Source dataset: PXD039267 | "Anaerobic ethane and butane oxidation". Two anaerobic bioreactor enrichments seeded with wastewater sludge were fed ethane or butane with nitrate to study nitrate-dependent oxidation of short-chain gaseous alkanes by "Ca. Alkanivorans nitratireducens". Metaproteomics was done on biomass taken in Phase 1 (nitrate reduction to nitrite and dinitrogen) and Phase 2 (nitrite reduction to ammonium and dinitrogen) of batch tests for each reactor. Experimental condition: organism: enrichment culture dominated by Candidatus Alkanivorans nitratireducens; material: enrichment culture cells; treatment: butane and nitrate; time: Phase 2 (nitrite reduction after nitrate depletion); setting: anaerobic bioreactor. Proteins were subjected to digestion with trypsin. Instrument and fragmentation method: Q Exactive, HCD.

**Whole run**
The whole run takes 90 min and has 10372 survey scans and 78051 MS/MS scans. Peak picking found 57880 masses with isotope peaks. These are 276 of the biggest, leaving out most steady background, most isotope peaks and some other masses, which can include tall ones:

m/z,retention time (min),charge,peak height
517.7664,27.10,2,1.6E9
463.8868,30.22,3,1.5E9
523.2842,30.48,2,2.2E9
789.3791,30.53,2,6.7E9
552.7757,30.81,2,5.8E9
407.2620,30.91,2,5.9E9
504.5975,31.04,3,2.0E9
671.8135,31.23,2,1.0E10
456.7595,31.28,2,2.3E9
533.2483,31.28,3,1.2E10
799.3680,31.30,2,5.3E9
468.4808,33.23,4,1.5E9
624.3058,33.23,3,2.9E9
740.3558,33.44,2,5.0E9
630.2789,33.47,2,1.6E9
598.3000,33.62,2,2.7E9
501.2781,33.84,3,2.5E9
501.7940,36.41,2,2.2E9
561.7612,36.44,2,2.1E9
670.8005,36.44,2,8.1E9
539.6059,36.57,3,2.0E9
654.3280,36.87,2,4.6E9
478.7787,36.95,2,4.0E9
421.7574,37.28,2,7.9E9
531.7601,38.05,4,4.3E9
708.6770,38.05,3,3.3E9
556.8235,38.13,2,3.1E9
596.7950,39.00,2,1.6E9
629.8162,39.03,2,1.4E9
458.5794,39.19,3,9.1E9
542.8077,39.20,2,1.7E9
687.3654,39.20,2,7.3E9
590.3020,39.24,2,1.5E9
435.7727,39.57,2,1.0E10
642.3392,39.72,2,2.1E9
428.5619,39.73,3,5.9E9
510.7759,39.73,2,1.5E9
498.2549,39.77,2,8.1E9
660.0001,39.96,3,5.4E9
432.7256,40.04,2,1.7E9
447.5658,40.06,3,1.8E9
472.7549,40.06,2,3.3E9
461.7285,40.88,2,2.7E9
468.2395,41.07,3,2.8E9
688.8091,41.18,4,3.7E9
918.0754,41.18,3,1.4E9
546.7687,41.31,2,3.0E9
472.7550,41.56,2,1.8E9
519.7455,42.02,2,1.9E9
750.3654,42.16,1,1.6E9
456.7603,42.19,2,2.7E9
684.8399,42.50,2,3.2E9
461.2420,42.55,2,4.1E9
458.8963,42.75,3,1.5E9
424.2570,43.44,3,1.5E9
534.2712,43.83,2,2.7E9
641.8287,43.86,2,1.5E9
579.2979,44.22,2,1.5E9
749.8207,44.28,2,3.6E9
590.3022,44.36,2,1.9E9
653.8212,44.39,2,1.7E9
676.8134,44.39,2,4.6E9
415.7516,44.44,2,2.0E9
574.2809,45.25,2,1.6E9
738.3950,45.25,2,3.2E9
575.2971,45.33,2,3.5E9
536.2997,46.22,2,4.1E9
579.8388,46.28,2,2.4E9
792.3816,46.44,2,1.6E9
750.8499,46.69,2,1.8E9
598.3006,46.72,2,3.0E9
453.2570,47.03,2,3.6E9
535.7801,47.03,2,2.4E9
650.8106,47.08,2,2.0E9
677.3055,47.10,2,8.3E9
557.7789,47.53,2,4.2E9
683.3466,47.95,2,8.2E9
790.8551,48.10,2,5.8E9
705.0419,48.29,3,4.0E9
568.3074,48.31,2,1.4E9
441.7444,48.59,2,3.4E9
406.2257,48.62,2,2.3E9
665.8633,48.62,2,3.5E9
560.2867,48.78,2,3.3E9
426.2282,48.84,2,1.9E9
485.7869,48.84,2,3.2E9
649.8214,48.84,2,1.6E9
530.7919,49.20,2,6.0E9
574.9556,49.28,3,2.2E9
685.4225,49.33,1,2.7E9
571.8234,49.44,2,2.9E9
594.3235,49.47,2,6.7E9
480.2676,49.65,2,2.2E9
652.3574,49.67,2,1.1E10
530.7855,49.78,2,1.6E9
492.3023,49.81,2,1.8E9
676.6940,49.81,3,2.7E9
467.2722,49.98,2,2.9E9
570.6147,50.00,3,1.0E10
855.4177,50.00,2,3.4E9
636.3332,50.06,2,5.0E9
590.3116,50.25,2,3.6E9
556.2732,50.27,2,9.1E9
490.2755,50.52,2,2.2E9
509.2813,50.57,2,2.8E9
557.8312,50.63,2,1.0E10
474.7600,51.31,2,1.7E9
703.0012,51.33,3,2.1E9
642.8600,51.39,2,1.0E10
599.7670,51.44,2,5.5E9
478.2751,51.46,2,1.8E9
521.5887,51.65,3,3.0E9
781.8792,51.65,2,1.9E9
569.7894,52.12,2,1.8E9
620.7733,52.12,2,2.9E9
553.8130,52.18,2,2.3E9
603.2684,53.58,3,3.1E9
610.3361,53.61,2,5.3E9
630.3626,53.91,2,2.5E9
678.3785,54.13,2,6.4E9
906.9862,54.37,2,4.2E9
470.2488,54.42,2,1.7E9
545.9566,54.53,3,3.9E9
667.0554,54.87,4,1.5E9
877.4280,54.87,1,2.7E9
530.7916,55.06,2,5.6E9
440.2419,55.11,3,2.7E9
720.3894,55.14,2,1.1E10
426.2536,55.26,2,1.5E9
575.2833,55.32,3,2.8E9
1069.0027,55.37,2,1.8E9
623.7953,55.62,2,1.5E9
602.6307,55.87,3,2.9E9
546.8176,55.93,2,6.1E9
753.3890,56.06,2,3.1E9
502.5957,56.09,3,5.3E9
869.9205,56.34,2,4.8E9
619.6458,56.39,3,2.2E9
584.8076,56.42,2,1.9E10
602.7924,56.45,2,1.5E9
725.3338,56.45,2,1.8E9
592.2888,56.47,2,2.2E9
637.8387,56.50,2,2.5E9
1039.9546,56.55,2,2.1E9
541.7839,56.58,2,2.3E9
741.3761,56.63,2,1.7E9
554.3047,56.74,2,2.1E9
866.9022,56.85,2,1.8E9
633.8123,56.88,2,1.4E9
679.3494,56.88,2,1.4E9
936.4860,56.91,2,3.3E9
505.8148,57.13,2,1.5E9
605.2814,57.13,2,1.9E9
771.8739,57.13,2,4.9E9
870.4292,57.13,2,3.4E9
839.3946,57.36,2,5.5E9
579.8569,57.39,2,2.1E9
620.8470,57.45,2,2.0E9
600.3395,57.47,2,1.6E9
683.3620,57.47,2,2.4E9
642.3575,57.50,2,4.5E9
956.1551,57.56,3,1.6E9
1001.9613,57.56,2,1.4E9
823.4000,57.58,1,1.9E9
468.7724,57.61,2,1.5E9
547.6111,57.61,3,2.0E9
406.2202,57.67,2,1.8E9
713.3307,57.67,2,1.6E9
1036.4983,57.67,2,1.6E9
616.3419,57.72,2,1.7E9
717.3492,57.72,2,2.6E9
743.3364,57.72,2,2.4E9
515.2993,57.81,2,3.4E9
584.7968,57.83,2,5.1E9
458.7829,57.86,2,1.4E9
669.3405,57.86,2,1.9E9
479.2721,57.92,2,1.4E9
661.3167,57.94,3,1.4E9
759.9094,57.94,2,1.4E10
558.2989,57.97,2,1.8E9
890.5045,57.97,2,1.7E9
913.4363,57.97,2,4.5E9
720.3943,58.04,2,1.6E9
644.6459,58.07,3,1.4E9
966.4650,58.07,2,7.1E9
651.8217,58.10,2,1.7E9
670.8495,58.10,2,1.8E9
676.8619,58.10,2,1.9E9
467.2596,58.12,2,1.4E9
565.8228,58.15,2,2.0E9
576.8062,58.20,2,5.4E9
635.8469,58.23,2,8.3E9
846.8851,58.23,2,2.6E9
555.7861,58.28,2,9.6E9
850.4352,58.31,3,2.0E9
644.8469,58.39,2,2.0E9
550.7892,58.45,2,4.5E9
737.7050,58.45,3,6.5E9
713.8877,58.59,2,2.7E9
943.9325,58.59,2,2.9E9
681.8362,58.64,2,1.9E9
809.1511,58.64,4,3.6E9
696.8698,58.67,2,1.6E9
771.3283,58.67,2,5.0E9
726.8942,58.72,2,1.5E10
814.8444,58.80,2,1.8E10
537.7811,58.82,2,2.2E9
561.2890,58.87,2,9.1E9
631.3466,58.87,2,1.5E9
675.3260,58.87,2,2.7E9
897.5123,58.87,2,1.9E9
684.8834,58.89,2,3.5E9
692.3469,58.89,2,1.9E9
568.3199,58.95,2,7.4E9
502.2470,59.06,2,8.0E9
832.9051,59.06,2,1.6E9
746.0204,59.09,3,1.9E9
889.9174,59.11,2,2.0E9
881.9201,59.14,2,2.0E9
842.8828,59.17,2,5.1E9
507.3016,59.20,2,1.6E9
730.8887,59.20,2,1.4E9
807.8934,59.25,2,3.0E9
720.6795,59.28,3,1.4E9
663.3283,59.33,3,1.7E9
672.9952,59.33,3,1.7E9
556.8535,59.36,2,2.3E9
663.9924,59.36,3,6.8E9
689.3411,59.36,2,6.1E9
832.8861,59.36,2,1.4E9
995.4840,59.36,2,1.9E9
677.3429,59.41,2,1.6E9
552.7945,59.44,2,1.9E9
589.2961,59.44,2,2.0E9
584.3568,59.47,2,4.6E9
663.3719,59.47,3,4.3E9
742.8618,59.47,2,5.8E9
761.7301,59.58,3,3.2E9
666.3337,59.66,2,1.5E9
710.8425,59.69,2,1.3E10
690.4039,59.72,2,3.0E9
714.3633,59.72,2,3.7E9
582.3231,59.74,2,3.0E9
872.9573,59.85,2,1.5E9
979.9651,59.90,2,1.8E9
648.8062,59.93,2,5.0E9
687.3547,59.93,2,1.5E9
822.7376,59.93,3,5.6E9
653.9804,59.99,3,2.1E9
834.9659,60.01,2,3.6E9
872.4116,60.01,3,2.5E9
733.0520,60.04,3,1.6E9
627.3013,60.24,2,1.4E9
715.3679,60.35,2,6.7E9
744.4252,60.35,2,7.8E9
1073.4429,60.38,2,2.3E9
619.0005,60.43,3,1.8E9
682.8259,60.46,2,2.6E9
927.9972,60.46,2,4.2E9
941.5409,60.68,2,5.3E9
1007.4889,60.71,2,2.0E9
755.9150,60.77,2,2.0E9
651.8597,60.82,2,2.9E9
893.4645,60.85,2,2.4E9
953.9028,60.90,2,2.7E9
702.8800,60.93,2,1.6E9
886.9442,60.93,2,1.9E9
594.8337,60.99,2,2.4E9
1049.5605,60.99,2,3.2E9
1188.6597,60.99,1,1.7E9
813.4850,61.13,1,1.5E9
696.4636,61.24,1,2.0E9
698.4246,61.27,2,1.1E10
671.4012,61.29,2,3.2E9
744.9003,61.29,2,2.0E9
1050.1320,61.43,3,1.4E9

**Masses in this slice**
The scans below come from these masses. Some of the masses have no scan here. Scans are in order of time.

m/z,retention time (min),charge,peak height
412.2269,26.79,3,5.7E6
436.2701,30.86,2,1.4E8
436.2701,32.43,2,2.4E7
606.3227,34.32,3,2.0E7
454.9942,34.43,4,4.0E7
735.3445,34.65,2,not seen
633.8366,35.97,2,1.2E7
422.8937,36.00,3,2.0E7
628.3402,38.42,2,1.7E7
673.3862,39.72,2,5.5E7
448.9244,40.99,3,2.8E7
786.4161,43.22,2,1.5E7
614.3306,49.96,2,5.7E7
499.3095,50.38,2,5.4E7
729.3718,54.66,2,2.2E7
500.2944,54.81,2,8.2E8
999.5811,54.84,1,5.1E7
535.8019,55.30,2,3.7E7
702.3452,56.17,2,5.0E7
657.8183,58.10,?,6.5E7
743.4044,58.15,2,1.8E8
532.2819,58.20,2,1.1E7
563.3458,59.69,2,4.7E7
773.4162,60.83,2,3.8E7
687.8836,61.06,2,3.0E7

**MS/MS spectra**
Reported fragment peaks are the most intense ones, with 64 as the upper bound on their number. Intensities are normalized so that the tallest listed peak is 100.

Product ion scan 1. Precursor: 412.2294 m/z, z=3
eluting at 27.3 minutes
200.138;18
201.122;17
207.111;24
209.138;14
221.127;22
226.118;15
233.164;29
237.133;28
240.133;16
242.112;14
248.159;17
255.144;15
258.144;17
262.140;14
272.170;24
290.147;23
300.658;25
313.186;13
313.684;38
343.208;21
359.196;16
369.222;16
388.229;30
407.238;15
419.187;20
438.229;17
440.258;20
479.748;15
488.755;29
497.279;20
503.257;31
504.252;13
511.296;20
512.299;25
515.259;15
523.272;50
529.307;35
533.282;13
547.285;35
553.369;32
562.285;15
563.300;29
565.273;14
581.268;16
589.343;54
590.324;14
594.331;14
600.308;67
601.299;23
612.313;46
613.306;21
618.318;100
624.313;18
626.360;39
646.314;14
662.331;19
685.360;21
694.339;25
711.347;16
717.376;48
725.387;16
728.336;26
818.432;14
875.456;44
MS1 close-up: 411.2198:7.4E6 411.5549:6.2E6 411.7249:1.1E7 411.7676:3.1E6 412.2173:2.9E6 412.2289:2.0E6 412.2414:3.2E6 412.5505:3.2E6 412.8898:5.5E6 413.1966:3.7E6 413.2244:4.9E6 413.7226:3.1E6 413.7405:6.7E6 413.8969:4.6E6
Potential peptides: {"LFVGTVAKEDR": "99%"}
Assigned peaks:
290.147	y2
419.187	y3
547.285	y4
618.318	y5
359.196	y6²⁺
818.432	y7
875.456	y8
438.229	y8²⁺
600.308	y5-H2O
300.658	y5-H2O²⁺
233.164	a2
240.133	VGT-H2O internal
258.144	VGT internal

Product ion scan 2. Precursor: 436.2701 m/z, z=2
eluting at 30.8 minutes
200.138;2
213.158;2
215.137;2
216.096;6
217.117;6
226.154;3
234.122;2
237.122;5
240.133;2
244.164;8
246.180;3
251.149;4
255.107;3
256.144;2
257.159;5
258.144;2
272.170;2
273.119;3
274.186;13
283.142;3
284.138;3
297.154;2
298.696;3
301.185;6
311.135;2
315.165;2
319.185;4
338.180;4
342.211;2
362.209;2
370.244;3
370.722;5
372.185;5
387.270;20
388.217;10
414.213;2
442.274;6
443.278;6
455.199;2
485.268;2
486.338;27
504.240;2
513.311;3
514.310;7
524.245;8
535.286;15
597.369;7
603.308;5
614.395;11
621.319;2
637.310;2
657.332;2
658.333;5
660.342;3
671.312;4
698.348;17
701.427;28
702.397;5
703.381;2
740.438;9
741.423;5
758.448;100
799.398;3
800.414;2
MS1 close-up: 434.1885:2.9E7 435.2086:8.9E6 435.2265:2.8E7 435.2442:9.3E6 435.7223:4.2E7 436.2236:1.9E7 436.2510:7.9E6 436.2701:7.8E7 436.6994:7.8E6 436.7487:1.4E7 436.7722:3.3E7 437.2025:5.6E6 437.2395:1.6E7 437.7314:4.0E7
Potential peptides: {"LGSQVIVR": "99%"}
Assigned peaks:
274.186	y2
387.270	y3
486.338	y4
614.395	y5
701.427	y6
758.448	y7
258.144	b3
485.268	b5
257.159	y2-NH3
370.244	y3-NH3
597.369	y5-NH3
342.211	y6-H2O²⁺
740.438	y7-H2O
741.423	y7-NH3
370.722	y7-H2O²⁺
240.133	b3-H2O
213.158	VI internal
216.096	SQ internal
255.107	GSQ-H2O internal
273.119	GSQ internal
297.154	SQV-H2O internal
315.165	SQV internal
372.185	GSQV internal

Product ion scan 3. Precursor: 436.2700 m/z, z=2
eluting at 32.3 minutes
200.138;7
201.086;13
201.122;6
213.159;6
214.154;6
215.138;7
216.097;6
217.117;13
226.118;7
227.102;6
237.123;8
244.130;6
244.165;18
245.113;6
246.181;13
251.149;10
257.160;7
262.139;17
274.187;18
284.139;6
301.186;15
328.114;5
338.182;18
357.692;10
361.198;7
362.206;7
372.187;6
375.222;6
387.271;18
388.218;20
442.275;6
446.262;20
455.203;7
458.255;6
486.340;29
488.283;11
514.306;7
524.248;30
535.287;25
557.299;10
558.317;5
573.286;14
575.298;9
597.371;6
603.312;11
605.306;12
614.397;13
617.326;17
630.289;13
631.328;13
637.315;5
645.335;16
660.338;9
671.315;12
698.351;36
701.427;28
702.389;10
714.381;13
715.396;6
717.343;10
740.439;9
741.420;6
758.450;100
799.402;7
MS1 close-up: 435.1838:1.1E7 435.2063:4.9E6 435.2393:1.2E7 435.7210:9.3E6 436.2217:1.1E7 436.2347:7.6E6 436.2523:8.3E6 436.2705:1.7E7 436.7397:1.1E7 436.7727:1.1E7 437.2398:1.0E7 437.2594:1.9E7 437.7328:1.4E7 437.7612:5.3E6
The same precursor as scan 2. Recurring here: scan 2's y2, y3, y4, y5, y6 and y7.
Potential peptides: {"LGSQVIVR": "99%"}
Assigned peaks:
274.187	y2
387.271	y3
486.340	y4
614.397	y5
701.427	y6
758.450	y7
257.160	y2-NH3
597.371	y5-NH3
740.439	y7-H2O
741.420	y7-NH3
372.187	GSQV internal

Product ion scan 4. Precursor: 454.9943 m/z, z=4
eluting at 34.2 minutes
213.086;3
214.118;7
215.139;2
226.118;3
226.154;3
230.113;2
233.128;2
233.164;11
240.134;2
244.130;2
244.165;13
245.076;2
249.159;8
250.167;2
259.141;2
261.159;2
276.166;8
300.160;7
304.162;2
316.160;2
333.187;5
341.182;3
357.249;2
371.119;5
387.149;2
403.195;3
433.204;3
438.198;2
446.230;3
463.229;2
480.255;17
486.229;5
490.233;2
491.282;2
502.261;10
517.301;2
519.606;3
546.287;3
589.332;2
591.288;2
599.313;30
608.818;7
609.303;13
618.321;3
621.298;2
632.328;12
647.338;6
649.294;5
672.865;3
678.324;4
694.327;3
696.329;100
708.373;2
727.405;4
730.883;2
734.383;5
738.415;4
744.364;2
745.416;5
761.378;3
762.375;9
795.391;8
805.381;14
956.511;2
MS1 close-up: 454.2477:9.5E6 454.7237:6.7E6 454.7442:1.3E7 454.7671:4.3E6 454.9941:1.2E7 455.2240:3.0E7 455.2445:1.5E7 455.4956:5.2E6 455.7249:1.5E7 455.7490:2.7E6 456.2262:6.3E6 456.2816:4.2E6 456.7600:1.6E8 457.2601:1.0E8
Potential peptides: {"IFPDKPYTQKPPETR": "99%"}
Assigned peaks:
276.166	y2
502.261	y4
599.313	y5
300.160	y5²⁺
727.405	y6
956.511	y8
608.818	y10²⁺
672.865	y11²⁺
519.606	y13³⁺
261.159	b2
259.141	y2-NH3
341.182	b6-NH3²⁺
233.164	a2
618.321	PYTQK internal

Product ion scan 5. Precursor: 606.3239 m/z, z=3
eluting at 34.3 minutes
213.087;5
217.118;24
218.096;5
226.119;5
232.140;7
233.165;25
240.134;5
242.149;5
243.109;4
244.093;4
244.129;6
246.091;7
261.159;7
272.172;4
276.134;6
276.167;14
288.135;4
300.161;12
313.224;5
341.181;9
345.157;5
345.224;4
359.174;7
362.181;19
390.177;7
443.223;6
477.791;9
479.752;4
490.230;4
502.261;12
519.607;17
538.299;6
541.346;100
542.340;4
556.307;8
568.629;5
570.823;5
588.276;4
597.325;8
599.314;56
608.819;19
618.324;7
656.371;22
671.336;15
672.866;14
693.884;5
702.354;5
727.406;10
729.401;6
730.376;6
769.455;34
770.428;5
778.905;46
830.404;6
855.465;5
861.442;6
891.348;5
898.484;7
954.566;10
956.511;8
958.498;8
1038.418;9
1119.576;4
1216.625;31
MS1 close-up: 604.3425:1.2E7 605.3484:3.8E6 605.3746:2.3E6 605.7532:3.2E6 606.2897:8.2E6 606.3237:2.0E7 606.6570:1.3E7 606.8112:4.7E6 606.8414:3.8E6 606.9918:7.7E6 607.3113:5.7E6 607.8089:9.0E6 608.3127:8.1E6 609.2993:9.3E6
Same neutral mass as scan 4, at another charge and at about the same time. The peaks in common include that scan's y4, y5, y5²⁺, y6, y8, y10²⁺, y11²⁺ and y13³⁺.
Potential peptides: {"IFPDKPYTQKPPETR": "99%"}
Assigned peaks:
276.167	y2
502.261	y4
599.314	y5
300.161	y5²⁺
727.406	y6
855.465	y7
956.511	y8
1119.576	y9
1216.625	y10
608.819	y10²⁺
672.866	y11²⁺
730.376	y12²⁺
778.905	y13²⁺
519.607	y13³⁺
568.629	y14³⁺
261.159	b2
861.442	b7
341.181	b6-NH3²⁺
233.165	a2
490.230	PYTQ internal
618.324	PYTQK internal

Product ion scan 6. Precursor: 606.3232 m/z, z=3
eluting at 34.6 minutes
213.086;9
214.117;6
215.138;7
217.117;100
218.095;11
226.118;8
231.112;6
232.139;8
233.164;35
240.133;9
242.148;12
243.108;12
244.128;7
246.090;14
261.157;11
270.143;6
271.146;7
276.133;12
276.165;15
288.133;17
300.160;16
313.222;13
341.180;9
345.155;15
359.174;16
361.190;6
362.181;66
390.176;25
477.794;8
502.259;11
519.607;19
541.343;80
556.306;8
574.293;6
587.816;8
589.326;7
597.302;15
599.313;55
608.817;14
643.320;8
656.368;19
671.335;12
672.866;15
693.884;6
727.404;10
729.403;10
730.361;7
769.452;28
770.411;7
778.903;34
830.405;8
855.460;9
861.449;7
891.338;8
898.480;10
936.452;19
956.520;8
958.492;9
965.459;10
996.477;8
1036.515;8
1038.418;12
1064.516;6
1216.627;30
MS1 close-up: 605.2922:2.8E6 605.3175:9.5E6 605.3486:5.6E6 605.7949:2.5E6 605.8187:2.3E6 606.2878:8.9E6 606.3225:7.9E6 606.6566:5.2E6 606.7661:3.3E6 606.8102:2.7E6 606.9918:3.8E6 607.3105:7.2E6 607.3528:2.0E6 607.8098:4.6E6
The same neutral mass as scan 4, at another charge and at about the same time. Shared peaks include scan 4's y4, y5, y5²⁺, y6, y8, y10²⁺, y11²⁺ and y13³⁺.
Potential peptides: {"IFPDKPYTQKPPETR": "99%"}
Assigned peaks:
276.165	y2
502.259	y4
599.313	y5
300.160	y5²⁺
727.404	y6
855.460	y7
956.520	y8
1216.627	y10
608.817	y10²⁺
672.866	y11²⁺
778.903	y13²⁺
519.607	y13³⁺
261.157	b2
861.449	b7
341.180	b6-NH3²⁺
233.164	a2

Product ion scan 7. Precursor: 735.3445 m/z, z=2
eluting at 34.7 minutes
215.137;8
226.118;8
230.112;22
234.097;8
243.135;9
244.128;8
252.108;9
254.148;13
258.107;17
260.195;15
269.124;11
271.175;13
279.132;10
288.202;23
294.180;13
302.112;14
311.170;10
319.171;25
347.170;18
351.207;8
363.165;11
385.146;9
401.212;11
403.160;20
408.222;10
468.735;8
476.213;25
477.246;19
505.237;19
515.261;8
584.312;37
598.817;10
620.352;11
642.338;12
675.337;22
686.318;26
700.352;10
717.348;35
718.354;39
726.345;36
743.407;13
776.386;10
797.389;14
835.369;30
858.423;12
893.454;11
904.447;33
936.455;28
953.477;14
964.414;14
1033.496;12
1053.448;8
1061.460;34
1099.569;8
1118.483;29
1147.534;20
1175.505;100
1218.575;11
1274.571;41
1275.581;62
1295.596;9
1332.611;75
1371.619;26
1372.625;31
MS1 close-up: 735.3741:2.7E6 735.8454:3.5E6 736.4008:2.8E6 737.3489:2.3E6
Potential peptides: {"HGGANEGAMEVIER": "99%"}
Assigned peaks:
776.386	y6
904.447	y8
1033.496	y9
1147.534	y10
1218.575	y11
1275.581	y12
1332.611	y13
252.108	b3
1053.448	b11
234.097	b3-H2O
726.345	parent-H2O²⁺
258.107	EGA internal

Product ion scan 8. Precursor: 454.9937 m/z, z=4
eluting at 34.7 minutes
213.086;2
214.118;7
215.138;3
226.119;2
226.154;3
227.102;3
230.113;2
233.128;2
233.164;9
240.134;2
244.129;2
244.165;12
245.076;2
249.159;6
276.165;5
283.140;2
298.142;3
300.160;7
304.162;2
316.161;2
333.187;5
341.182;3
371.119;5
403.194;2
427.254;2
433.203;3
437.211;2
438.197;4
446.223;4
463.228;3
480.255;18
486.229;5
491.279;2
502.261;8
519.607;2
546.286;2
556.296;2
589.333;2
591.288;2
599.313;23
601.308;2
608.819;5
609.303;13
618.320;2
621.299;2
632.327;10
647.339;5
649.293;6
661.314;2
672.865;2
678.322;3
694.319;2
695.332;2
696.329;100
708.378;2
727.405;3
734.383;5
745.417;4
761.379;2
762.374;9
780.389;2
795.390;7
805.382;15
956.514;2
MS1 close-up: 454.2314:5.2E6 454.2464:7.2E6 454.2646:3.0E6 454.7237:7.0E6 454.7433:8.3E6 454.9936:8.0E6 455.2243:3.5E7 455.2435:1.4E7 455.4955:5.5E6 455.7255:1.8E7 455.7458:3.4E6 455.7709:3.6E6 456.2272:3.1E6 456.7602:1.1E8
Same neutral mass as scan 6, at another charge and at about the same time. Shared peaks include that scan's y4, y5, y5²⁺, y6, y8, y10²⁺, y11²⁺ and y13³⁺.
Potential peptides: {"IFPDKPYTQKPPETR": "99%"}
Assigned peaks:
276.165	y2
502.261	y4
599.313	y5
300.160	y5²⁺
727.405	y6
956.514	y8
608.819	y10²⁺
672.865	y11²⁺
519.607	y13³⁺
341.182	b6-NH3²⁺
233.164	a2

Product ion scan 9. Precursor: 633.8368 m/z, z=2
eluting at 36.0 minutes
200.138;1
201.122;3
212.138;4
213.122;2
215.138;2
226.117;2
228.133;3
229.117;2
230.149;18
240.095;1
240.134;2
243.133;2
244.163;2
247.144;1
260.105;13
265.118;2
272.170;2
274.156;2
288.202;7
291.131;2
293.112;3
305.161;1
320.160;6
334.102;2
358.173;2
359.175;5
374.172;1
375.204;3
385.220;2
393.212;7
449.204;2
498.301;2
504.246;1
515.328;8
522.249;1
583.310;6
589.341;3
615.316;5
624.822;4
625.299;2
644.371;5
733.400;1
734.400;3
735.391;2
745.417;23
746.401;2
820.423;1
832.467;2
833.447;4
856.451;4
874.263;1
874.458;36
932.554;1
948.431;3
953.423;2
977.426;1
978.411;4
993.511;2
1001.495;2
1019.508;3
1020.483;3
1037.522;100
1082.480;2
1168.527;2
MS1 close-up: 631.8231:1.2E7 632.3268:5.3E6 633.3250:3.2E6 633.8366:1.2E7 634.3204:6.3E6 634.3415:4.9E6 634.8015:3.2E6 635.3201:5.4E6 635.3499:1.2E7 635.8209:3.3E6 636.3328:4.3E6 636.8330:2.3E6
Potential peptides: {"TKYETELNLR": "99%"}
Assigned peaks:
288.202	y2
515.328	y4
644.371	y5
745.417	y6
874.458	y7
1037.522	y8
583.310	y9²⁺
230.149	b2
393.212	b3
522.249	b4
385.220	y3-NH3
498.301	y4-NH3
856.451	y7-H2O
1019.508	y8-H2O
212.138	b2-H2O
213.122	b2-NH3
375.204	b3-H2O
504.246	b4-H2O
200.138	LN-CO internal
215.138	EL-CO internal
228.133	LN internal
243.133	EL internal
265.118	YE-CO internal
293.112	YE internal

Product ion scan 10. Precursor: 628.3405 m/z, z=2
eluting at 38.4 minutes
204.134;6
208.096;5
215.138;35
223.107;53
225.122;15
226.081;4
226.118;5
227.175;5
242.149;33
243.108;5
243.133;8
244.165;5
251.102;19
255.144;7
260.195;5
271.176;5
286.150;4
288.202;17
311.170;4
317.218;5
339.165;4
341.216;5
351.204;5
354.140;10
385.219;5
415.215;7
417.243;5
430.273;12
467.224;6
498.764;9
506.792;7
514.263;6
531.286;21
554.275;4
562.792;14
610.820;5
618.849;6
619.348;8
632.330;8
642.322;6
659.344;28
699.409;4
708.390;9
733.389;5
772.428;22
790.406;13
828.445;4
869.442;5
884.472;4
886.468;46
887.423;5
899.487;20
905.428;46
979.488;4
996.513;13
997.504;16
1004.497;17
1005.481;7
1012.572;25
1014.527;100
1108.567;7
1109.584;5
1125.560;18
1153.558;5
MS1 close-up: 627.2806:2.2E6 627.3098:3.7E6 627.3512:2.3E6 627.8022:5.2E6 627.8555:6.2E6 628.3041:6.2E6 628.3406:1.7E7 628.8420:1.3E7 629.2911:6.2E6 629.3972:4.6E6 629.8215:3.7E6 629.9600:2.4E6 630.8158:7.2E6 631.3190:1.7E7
Potential peptides: {"LQQNLQNELR": "99%"}
Assigned peaks:
288.202	y2
417.243	y3
531.286	y4
659.344	y5
772.428	y6
886.468	y7
1014.527	y8
242.149	b2
271.176	y2-NH3
514.263	y4-NH3
642.322	y5-NH3
869.442	y7-NH3
996.513	y8-H2O
997.504	y8-NH3
498.764	y8-H2O²⁺
1125.560	y9-NH3
562.792	y9-H2O²⁺
225.122	b2-NH3
467.224	b4-NH3
215.138	EL-CO internal
243.108	QN internal
243.133	EL internal

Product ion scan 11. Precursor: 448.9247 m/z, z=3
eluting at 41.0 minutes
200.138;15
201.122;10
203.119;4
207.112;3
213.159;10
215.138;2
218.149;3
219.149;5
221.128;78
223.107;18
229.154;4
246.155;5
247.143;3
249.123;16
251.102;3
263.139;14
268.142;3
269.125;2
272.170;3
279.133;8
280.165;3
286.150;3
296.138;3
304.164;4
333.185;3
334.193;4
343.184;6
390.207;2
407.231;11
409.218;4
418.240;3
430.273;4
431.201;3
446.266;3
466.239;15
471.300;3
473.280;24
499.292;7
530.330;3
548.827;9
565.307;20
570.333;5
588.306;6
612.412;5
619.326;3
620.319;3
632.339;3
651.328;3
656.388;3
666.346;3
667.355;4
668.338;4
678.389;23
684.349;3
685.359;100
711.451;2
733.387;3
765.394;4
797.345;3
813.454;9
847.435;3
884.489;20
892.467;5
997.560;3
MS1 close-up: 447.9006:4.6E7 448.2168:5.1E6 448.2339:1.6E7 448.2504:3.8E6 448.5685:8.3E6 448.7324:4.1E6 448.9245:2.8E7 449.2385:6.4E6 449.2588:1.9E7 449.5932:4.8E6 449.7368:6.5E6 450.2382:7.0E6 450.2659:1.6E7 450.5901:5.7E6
Potential peptides: {"TFVLAKPDAVQR": "99%"}
Assigned peaks:
473.280	y4
588.306	y5
685.359	y6
343.184	y6²⁺
813.454	y7
407.231	y7²⁺
884.489	y8
499.292	y9²⁺
548.827	y10²⁺
249.123	b2
286.150	y2-NH3
667.355	y6-H2O
668.338	y6-NH3
221.128	a2
200.138	AK internal
213.159	VL internal
219.149	FV-CO internal
247.143	FV internal

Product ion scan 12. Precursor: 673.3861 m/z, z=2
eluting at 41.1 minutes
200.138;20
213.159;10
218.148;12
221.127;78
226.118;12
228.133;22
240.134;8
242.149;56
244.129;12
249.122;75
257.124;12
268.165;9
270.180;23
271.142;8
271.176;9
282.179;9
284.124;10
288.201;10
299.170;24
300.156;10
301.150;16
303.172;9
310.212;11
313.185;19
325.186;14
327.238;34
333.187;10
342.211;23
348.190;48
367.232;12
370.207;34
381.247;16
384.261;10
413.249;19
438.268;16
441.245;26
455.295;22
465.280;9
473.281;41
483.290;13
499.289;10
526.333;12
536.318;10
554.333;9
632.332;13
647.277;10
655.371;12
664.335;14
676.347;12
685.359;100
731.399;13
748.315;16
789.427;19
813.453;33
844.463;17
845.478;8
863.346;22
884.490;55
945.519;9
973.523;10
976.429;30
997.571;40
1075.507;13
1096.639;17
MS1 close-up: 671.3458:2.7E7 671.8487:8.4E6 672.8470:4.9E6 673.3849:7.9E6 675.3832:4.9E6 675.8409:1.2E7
Potential peptides: {"TFVLAKPDAVQR with an M+1 precursor": "99%"}
Assigned peaks:
303.172	y2
473.281	y4
685.359	y6
813.453	y7
884.490	y8
997.571	y9
499.289	y9²⁺
1096.639	y10
249.122	b2
348.190	b3
221.127	a2
284.124	PDA internal
299.170	AVQ internal

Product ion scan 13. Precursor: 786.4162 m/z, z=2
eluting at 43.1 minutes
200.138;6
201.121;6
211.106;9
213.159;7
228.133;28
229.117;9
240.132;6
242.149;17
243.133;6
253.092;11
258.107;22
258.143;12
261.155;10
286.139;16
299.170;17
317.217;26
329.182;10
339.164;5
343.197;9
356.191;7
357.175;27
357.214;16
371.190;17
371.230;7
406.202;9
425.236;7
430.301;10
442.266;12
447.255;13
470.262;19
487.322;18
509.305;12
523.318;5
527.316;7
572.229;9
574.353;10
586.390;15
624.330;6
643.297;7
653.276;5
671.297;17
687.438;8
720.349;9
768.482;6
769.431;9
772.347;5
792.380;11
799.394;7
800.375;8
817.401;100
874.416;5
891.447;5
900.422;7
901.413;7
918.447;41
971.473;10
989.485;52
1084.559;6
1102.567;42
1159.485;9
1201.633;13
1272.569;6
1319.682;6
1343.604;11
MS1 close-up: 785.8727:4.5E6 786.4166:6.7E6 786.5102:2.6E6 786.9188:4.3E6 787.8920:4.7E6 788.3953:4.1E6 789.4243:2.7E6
Potential peptides: {"IAGEVIATPGSESNVK": "99%"}
Assigned peaks:
447.255	y4
720.349	y7
817.401	y8
918.447	y9
989.485	y10
1102.567	y11
1201.633	y12
242.149	b3
371.190	b4
470.262	b5
343.197	y3-NH3
799.394	y8-H2O
800.375	y8-NH3
901.413	y9-NH3
971.473	y10-H2O
1084.559	y11-H2O
442.266	a5
201.121	EV-CO internal
211.106	EV-H2O internal
213.159	VI internal
229.117	EV internal
258.107	AGE internal
286.139	GEV internal
357.175	AGEV internal
572.229	PGSESN internal

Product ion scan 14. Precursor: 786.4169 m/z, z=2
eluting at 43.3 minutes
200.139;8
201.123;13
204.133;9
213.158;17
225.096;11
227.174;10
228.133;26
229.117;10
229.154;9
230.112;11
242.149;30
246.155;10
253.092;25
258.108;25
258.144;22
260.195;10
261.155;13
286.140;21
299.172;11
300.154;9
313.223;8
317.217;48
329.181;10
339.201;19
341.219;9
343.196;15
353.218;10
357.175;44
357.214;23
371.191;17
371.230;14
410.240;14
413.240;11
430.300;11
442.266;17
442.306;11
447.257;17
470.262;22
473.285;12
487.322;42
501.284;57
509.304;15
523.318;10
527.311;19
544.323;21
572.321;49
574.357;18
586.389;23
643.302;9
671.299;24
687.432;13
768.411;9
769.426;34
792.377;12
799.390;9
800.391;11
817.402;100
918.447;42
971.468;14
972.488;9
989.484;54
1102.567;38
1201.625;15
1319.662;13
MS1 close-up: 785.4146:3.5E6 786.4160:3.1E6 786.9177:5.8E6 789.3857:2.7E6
The same precursor as scan 13 and at about the same time. Recurring here: that scan's b4, b5, y4, y8, y9, y10, y11 and y12.
Potential peptides: {"IAGEVIATPGSESNVK": "90%"}
Assigned peaks:
447.257	y4
817.402	y8
918.447	y9
989.484	y10
1102.567	y11
1201.625	y12
242.149	b3
371.191	b4
470.262	b5
229.154	y2-NH3
343.196	y3-NH3
799.390	y8-H2O
971.468	y10-H2O
442.266	a5
258.108	AGE internal
286.140	GEV internal
357.175	AGEV internal
413.240	EVIA internal

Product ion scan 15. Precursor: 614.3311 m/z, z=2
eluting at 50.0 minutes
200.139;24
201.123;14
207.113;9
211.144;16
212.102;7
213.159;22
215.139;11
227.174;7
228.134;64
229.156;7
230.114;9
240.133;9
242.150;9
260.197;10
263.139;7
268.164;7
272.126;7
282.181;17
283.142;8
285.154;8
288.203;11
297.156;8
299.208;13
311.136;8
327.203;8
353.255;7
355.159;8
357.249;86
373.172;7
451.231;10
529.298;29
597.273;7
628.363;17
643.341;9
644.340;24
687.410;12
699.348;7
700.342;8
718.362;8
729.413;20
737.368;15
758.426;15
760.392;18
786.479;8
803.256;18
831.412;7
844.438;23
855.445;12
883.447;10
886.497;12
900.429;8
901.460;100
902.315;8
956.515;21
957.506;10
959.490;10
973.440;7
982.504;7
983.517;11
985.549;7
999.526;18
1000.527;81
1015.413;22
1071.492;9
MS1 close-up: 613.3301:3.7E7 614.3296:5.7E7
Potential peptides: {"AGVVGDTVGDPLK": "99%"}
Assigned peaks:
260.197	y2
357.249	y3
529.298	y5
628.363	y6
729.413	y7
844.438	y8
901.460	y9
451.231	y9²⁺
1000.527	y10
228.134	b3
327.203	b4
883.447	y9-H2O
200.139	a3
299.208	a4
201.123	TV internal
211.144	PL internal
272.126	VGD internal
373.172	VGDT internal

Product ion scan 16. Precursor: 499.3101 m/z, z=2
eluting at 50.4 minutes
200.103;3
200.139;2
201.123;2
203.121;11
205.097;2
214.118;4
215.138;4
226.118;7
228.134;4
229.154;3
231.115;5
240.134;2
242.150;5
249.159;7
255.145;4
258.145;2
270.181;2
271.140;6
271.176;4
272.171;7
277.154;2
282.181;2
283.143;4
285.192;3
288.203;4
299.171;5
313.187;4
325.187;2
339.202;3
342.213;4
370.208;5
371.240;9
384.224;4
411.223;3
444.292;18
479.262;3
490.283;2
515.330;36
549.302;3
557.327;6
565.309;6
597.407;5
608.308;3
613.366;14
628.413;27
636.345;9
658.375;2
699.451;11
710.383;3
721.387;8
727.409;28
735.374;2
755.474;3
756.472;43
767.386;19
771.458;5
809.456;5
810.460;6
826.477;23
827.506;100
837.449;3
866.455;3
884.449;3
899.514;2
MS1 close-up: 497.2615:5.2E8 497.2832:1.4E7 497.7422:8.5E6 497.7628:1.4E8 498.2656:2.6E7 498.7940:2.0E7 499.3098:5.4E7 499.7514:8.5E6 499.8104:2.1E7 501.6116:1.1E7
Potential peptides: {"AVAGAIAGVIR": "99%"}
Assigned peaks:
288.203	y2
444.292	y4
515.330	y5
628.413	y6
699.451	y7
756.472	y8
827.506	y9
242.150	b3
299.171	b4
370.208	b5
271.176	y2-NH3
342.213	a5
200.103	AGA internal
228.134	VAG internal
270.181	GVI internal
313.187	AGAI internal

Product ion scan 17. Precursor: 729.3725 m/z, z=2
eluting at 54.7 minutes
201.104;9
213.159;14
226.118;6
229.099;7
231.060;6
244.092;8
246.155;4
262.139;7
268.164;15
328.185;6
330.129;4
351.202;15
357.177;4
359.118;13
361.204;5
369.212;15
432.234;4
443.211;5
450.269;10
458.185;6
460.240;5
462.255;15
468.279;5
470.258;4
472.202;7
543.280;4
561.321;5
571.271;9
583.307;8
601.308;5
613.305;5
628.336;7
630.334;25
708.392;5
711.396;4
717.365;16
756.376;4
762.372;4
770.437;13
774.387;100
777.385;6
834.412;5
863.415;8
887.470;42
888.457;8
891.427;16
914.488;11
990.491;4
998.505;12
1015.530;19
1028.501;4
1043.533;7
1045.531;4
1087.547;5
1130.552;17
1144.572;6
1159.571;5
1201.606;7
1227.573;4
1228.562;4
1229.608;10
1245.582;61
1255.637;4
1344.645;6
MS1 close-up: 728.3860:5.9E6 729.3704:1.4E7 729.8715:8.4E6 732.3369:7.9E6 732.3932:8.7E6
Potential peptides: {"IVDDQIGSPTWAR": "99%"}
Assigned peaks:
246.155	y2
432.234	y3
630.334	y5
717.365	y6
774.387	y7
887.470	y8
1015.530	y9
1130.552	y10
1245.582	y11
1344.645	y12
213.159	b2
328.185	b3
443.211	b4
571.271	b5
613.305	y5-NH3
756.376	y7-H2O
998.505	y9-NH3
1227.573	y11-H2O
1228.562	y11-NH3
231.060	DD internal
244.092	DQ internal
330.129	VDD internal
357.177	DQI internal
359.118	DDQ internal
458.185	VDDQ internal
472.202	DDQI internal

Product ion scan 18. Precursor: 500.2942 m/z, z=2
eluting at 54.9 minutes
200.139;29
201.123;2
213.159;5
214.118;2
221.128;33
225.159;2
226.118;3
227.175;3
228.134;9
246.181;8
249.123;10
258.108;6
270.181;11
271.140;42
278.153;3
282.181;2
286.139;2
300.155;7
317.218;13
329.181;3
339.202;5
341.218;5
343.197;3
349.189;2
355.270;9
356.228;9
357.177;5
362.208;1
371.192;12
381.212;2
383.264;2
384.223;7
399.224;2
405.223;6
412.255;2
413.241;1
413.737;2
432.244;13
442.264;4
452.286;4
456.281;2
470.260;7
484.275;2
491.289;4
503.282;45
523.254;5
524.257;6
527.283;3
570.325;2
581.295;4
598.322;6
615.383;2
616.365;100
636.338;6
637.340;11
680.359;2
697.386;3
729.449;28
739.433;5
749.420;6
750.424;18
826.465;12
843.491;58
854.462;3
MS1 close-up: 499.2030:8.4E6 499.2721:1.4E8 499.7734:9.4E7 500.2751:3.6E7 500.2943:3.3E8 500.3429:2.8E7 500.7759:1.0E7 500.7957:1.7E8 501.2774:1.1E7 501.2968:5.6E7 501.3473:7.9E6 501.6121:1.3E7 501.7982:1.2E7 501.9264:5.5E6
Potential peptides: {"GVNLLADAVK": "99%"}
Assigned peaks:
246.181	y2
317.218	y3
432.244	y4
503.282	y5
616.365	y6
729.449	y7
843.491	y8
271.140	b3
384.223	b4
826.465	y8-NH3
413.241	y8-H2O²⁺
413.737	y8-NH3²⁺
356.228	a4
491.289	parent-H2O²⁺
200.139	NL-CO internal
214.118	VN internal
227.175	LL internal
228.134	NL internal
258.108	ADA internal
286.139	DAV internal
300.155	LAD internal
341.218	NLL internal
357.177	ADAV internal
371.192	LADA internal
412.255	NLLA internal

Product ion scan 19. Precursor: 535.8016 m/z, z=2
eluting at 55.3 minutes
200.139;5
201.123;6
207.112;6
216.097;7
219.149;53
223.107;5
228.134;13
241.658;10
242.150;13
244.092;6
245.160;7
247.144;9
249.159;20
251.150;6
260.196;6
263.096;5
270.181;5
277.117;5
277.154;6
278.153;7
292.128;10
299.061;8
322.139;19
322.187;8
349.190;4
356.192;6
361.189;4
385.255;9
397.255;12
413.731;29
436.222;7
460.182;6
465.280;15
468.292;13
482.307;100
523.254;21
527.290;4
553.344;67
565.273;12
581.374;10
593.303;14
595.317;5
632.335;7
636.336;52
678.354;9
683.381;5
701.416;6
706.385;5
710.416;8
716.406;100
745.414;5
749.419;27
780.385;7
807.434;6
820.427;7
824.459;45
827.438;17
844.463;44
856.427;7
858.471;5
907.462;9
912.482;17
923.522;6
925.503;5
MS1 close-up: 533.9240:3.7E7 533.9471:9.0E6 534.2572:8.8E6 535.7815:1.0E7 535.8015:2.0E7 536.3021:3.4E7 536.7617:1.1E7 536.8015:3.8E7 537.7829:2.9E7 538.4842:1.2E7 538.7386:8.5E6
Potential peptides: {"FVNEIAHLK": "99%"}
Assigned peaks:
260.196	y2
397.255	y3
468.292	y4
581.374	y5
710.416	y6
824.459	y7
923.522	y8
247.144	b2
361.189	b3
807.434	y7-NH3
907.462	b8-NH3
219.149	a2
527.290	parent-NH3²⁺

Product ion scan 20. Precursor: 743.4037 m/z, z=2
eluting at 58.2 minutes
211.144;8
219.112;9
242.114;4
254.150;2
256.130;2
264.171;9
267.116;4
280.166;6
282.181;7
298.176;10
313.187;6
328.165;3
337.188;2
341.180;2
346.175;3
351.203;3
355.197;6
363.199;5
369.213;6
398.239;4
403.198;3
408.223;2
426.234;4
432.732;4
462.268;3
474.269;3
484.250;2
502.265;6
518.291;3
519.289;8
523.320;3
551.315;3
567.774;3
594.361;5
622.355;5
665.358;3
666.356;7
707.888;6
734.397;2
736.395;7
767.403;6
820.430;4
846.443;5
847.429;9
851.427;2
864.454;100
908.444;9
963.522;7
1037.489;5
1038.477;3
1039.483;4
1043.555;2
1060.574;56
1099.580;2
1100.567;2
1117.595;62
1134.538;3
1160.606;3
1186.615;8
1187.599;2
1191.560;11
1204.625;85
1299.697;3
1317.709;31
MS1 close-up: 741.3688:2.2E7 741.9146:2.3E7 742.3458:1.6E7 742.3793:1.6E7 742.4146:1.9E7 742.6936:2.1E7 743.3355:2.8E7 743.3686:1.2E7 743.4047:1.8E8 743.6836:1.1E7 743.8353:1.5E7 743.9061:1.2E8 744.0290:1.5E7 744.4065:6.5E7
Potential peptides: {"APLSGPVPTFGVSTR": "99%"}
Assigned peaks:
363.199	y3
462.268	y4
519.289	y5
666.356	y6
767.403	y7
864.454	y8
432.732	y8²⁺
963.522	y9
1060.574	y10
1117.595	y11
1204.625	y12
1317.709	y13
707.888	y14²⁺
282.181	b3
369.213	b4
426.234	b5
622.355	b7
346.175	y3-NH3
502.265	y5-NH3
846.443	y8-H2O
847.429	y8-NH3
1043.555	y10-NH3
1099.580	y11-H2O
1100.567	y11-NH3
1186.615	y12-H2O
1187.599	y12-NH3
1299.697	y13-H2O
264.171	b3-H2O
351.203	b4-H2O
408.223	b5-H2O
398.239	a5
594.361	a7
734.397	parent-H2O²⁺
211.144	PL internal
242.114	SGP internal
254.150	GPV internal
280.166	PLS-H2O internal
298.176	PLS internal
341.180	SGPV internal
355.197	PLSG internal
403.198	PTFG internal
551.315	PLSGPV internal

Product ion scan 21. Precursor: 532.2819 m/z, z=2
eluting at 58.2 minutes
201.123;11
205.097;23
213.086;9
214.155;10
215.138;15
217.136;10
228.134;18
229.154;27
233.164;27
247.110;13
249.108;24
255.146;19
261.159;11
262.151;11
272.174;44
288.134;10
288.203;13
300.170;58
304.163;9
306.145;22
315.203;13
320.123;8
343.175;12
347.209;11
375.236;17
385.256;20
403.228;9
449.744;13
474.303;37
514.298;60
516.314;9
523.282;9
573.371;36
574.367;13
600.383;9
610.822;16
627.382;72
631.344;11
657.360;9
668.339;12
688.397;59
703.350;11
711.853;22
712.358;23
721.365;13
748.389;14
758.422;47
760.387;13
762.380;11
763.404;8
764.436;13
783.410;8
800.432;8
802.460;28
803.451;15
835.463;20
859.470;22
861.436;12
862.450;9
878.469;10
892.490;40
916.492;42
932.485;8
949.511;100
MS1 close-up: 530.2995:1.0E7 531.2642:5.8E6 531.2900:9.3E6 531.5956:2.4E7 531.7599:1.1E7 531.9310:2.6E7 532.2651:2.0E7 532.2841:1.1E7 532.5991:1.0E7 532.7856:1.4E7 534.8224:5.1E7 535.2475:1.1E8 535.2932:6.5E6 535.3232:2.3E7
Potential peptides: {"FGTMIEIPR": "99%"}
Assigned peaks:
272.174	y2
385.256	y3
514.298	y4
627.382	y5
758.422	y6
859.470	y7
916.492	y8
205.097	b2
306.145	b3
255.146	y2-NH3
449.744	y8-H2O²⁺
288.134	b3-H2O
523.282	parent-H2O²⁺

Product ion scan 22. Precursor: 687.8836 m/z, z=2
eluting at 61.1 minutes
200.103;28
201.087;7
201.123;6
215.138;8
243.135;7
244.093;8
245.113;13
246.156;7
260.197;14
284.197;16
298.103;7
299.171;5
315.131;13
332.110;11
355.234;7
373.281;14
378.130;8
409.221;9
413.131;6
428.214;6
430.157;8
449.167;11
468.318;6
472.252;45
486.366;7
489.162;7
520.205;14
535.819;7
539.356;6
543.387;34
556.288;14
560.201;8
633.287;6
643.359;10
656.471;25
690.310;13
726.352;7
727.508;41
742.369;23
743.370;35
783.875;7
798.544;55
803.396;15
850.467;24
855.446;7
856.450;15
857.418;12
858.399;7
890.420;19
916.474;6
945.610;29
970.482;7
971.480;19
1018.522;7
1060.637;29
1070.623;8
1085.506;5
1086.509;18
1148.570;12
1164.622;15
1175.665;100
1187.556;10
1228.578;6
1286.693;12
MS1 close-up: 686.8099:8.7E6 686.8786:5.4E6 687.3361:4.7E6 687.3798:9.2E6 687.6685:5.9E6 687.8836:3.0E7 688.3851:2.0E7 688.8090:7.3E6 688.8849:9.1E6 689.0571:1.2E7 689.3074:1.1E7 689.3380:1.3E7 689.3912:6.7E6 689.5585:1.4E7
Potential peptides: {"AQDDFAALGLLLK": "99%"}
Assigned peaks:
260.197	y2
373.281	y3
486.366	y4
543.387	y5
656.471	y6
727.508	y7
798.544	y8
945.610	y9
1060.637	y10
1175.665	y11
200.103	b2
315.131	b3
430.157	b4
1286.693	y12-NH3
643.359	y12-H2O²⁺
298.103	b3-NH3
413.131	b4-NH3
560.201	b5-NH3
244.093	QD internal
284.197	LGL internal
355.234	ALGL internal
378.130	DDF internal
449.167	DDFA internal

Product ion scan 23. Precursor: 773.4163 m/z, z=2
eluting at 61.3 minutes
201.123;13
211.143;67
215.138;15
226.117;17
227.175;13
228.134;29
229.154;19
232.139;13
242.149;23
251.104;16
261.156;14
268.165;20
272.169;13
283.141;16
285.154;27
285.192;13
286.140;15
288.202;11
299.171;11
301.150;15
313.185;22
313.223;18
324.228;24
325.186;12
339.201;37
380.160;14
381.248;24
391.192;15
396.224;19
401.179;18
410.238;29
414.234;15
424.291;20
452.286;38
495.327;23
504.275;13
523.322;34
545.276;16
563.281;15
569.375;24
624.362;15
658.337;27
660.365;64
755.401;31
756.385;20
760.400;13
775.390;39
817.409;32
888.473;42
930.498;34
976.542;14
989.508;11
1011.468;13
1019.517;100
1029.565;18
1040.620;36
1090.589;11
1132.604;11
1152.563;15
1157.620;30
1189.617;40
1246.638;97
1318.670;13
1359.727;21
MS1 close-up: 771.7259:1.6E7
Potential peptides: {"SVIGGIMLDGVLSER": "99%"}
Assigned peaks:
391.192	y3
504.275	y4
660.365	y6
775.390	y7
888.473	y8
1019.517	y9
1132.604	y10
1189.617	y11
1246.638	y12
1359.727	y13
414.234	b5
339.201	b4-H2O
396.224	b5-H2O
228.134	IGG internal
286.140	LDG internal

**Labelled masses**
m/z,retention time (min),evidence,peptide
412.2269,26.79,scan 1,LFVGTVAKEDR
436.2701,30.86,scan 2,LGSQVIVR
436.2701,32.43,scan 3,LGSQVIVR
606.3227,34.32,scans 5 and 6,IFPDKPYTQKPPETR
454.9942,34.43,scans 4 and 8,IFPDKPYTQKPPETR
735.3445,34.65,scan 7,HGGANEGAMEVIER
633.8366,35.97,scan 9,TKYETELNLR
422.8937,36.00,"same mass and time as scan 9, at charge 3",TKYETELNLR
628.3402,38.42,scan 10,LQQNLQNELR
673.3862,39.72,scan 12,TFVLAKPDAVQR with an M+1 precursor
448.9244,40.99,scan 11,TFVLAKPDAVQR
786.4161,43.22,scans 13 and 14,IAGEVIATPGSESNVK
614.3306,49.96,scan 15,AGVVGDTVGDPLK
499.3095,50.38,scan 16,AVAGAIAGVIR
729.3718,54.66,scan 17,IVDDQIGSPTWAR
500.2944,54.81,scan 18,GVNLLADAVK
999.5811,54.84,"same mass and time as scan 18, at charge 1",GVNLLADAVK
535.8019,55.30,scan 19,FVNEIAHLK
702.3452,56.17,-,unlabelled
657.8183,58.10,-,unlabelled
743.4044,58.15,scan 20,APLSGPVPTFGVSTR
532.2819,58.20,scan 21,FGTMIEIPR
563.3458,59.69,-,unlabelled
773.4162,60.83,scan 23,SVIGGIMLDGVLSER
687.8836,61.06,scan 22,AQDDFAALGLLLK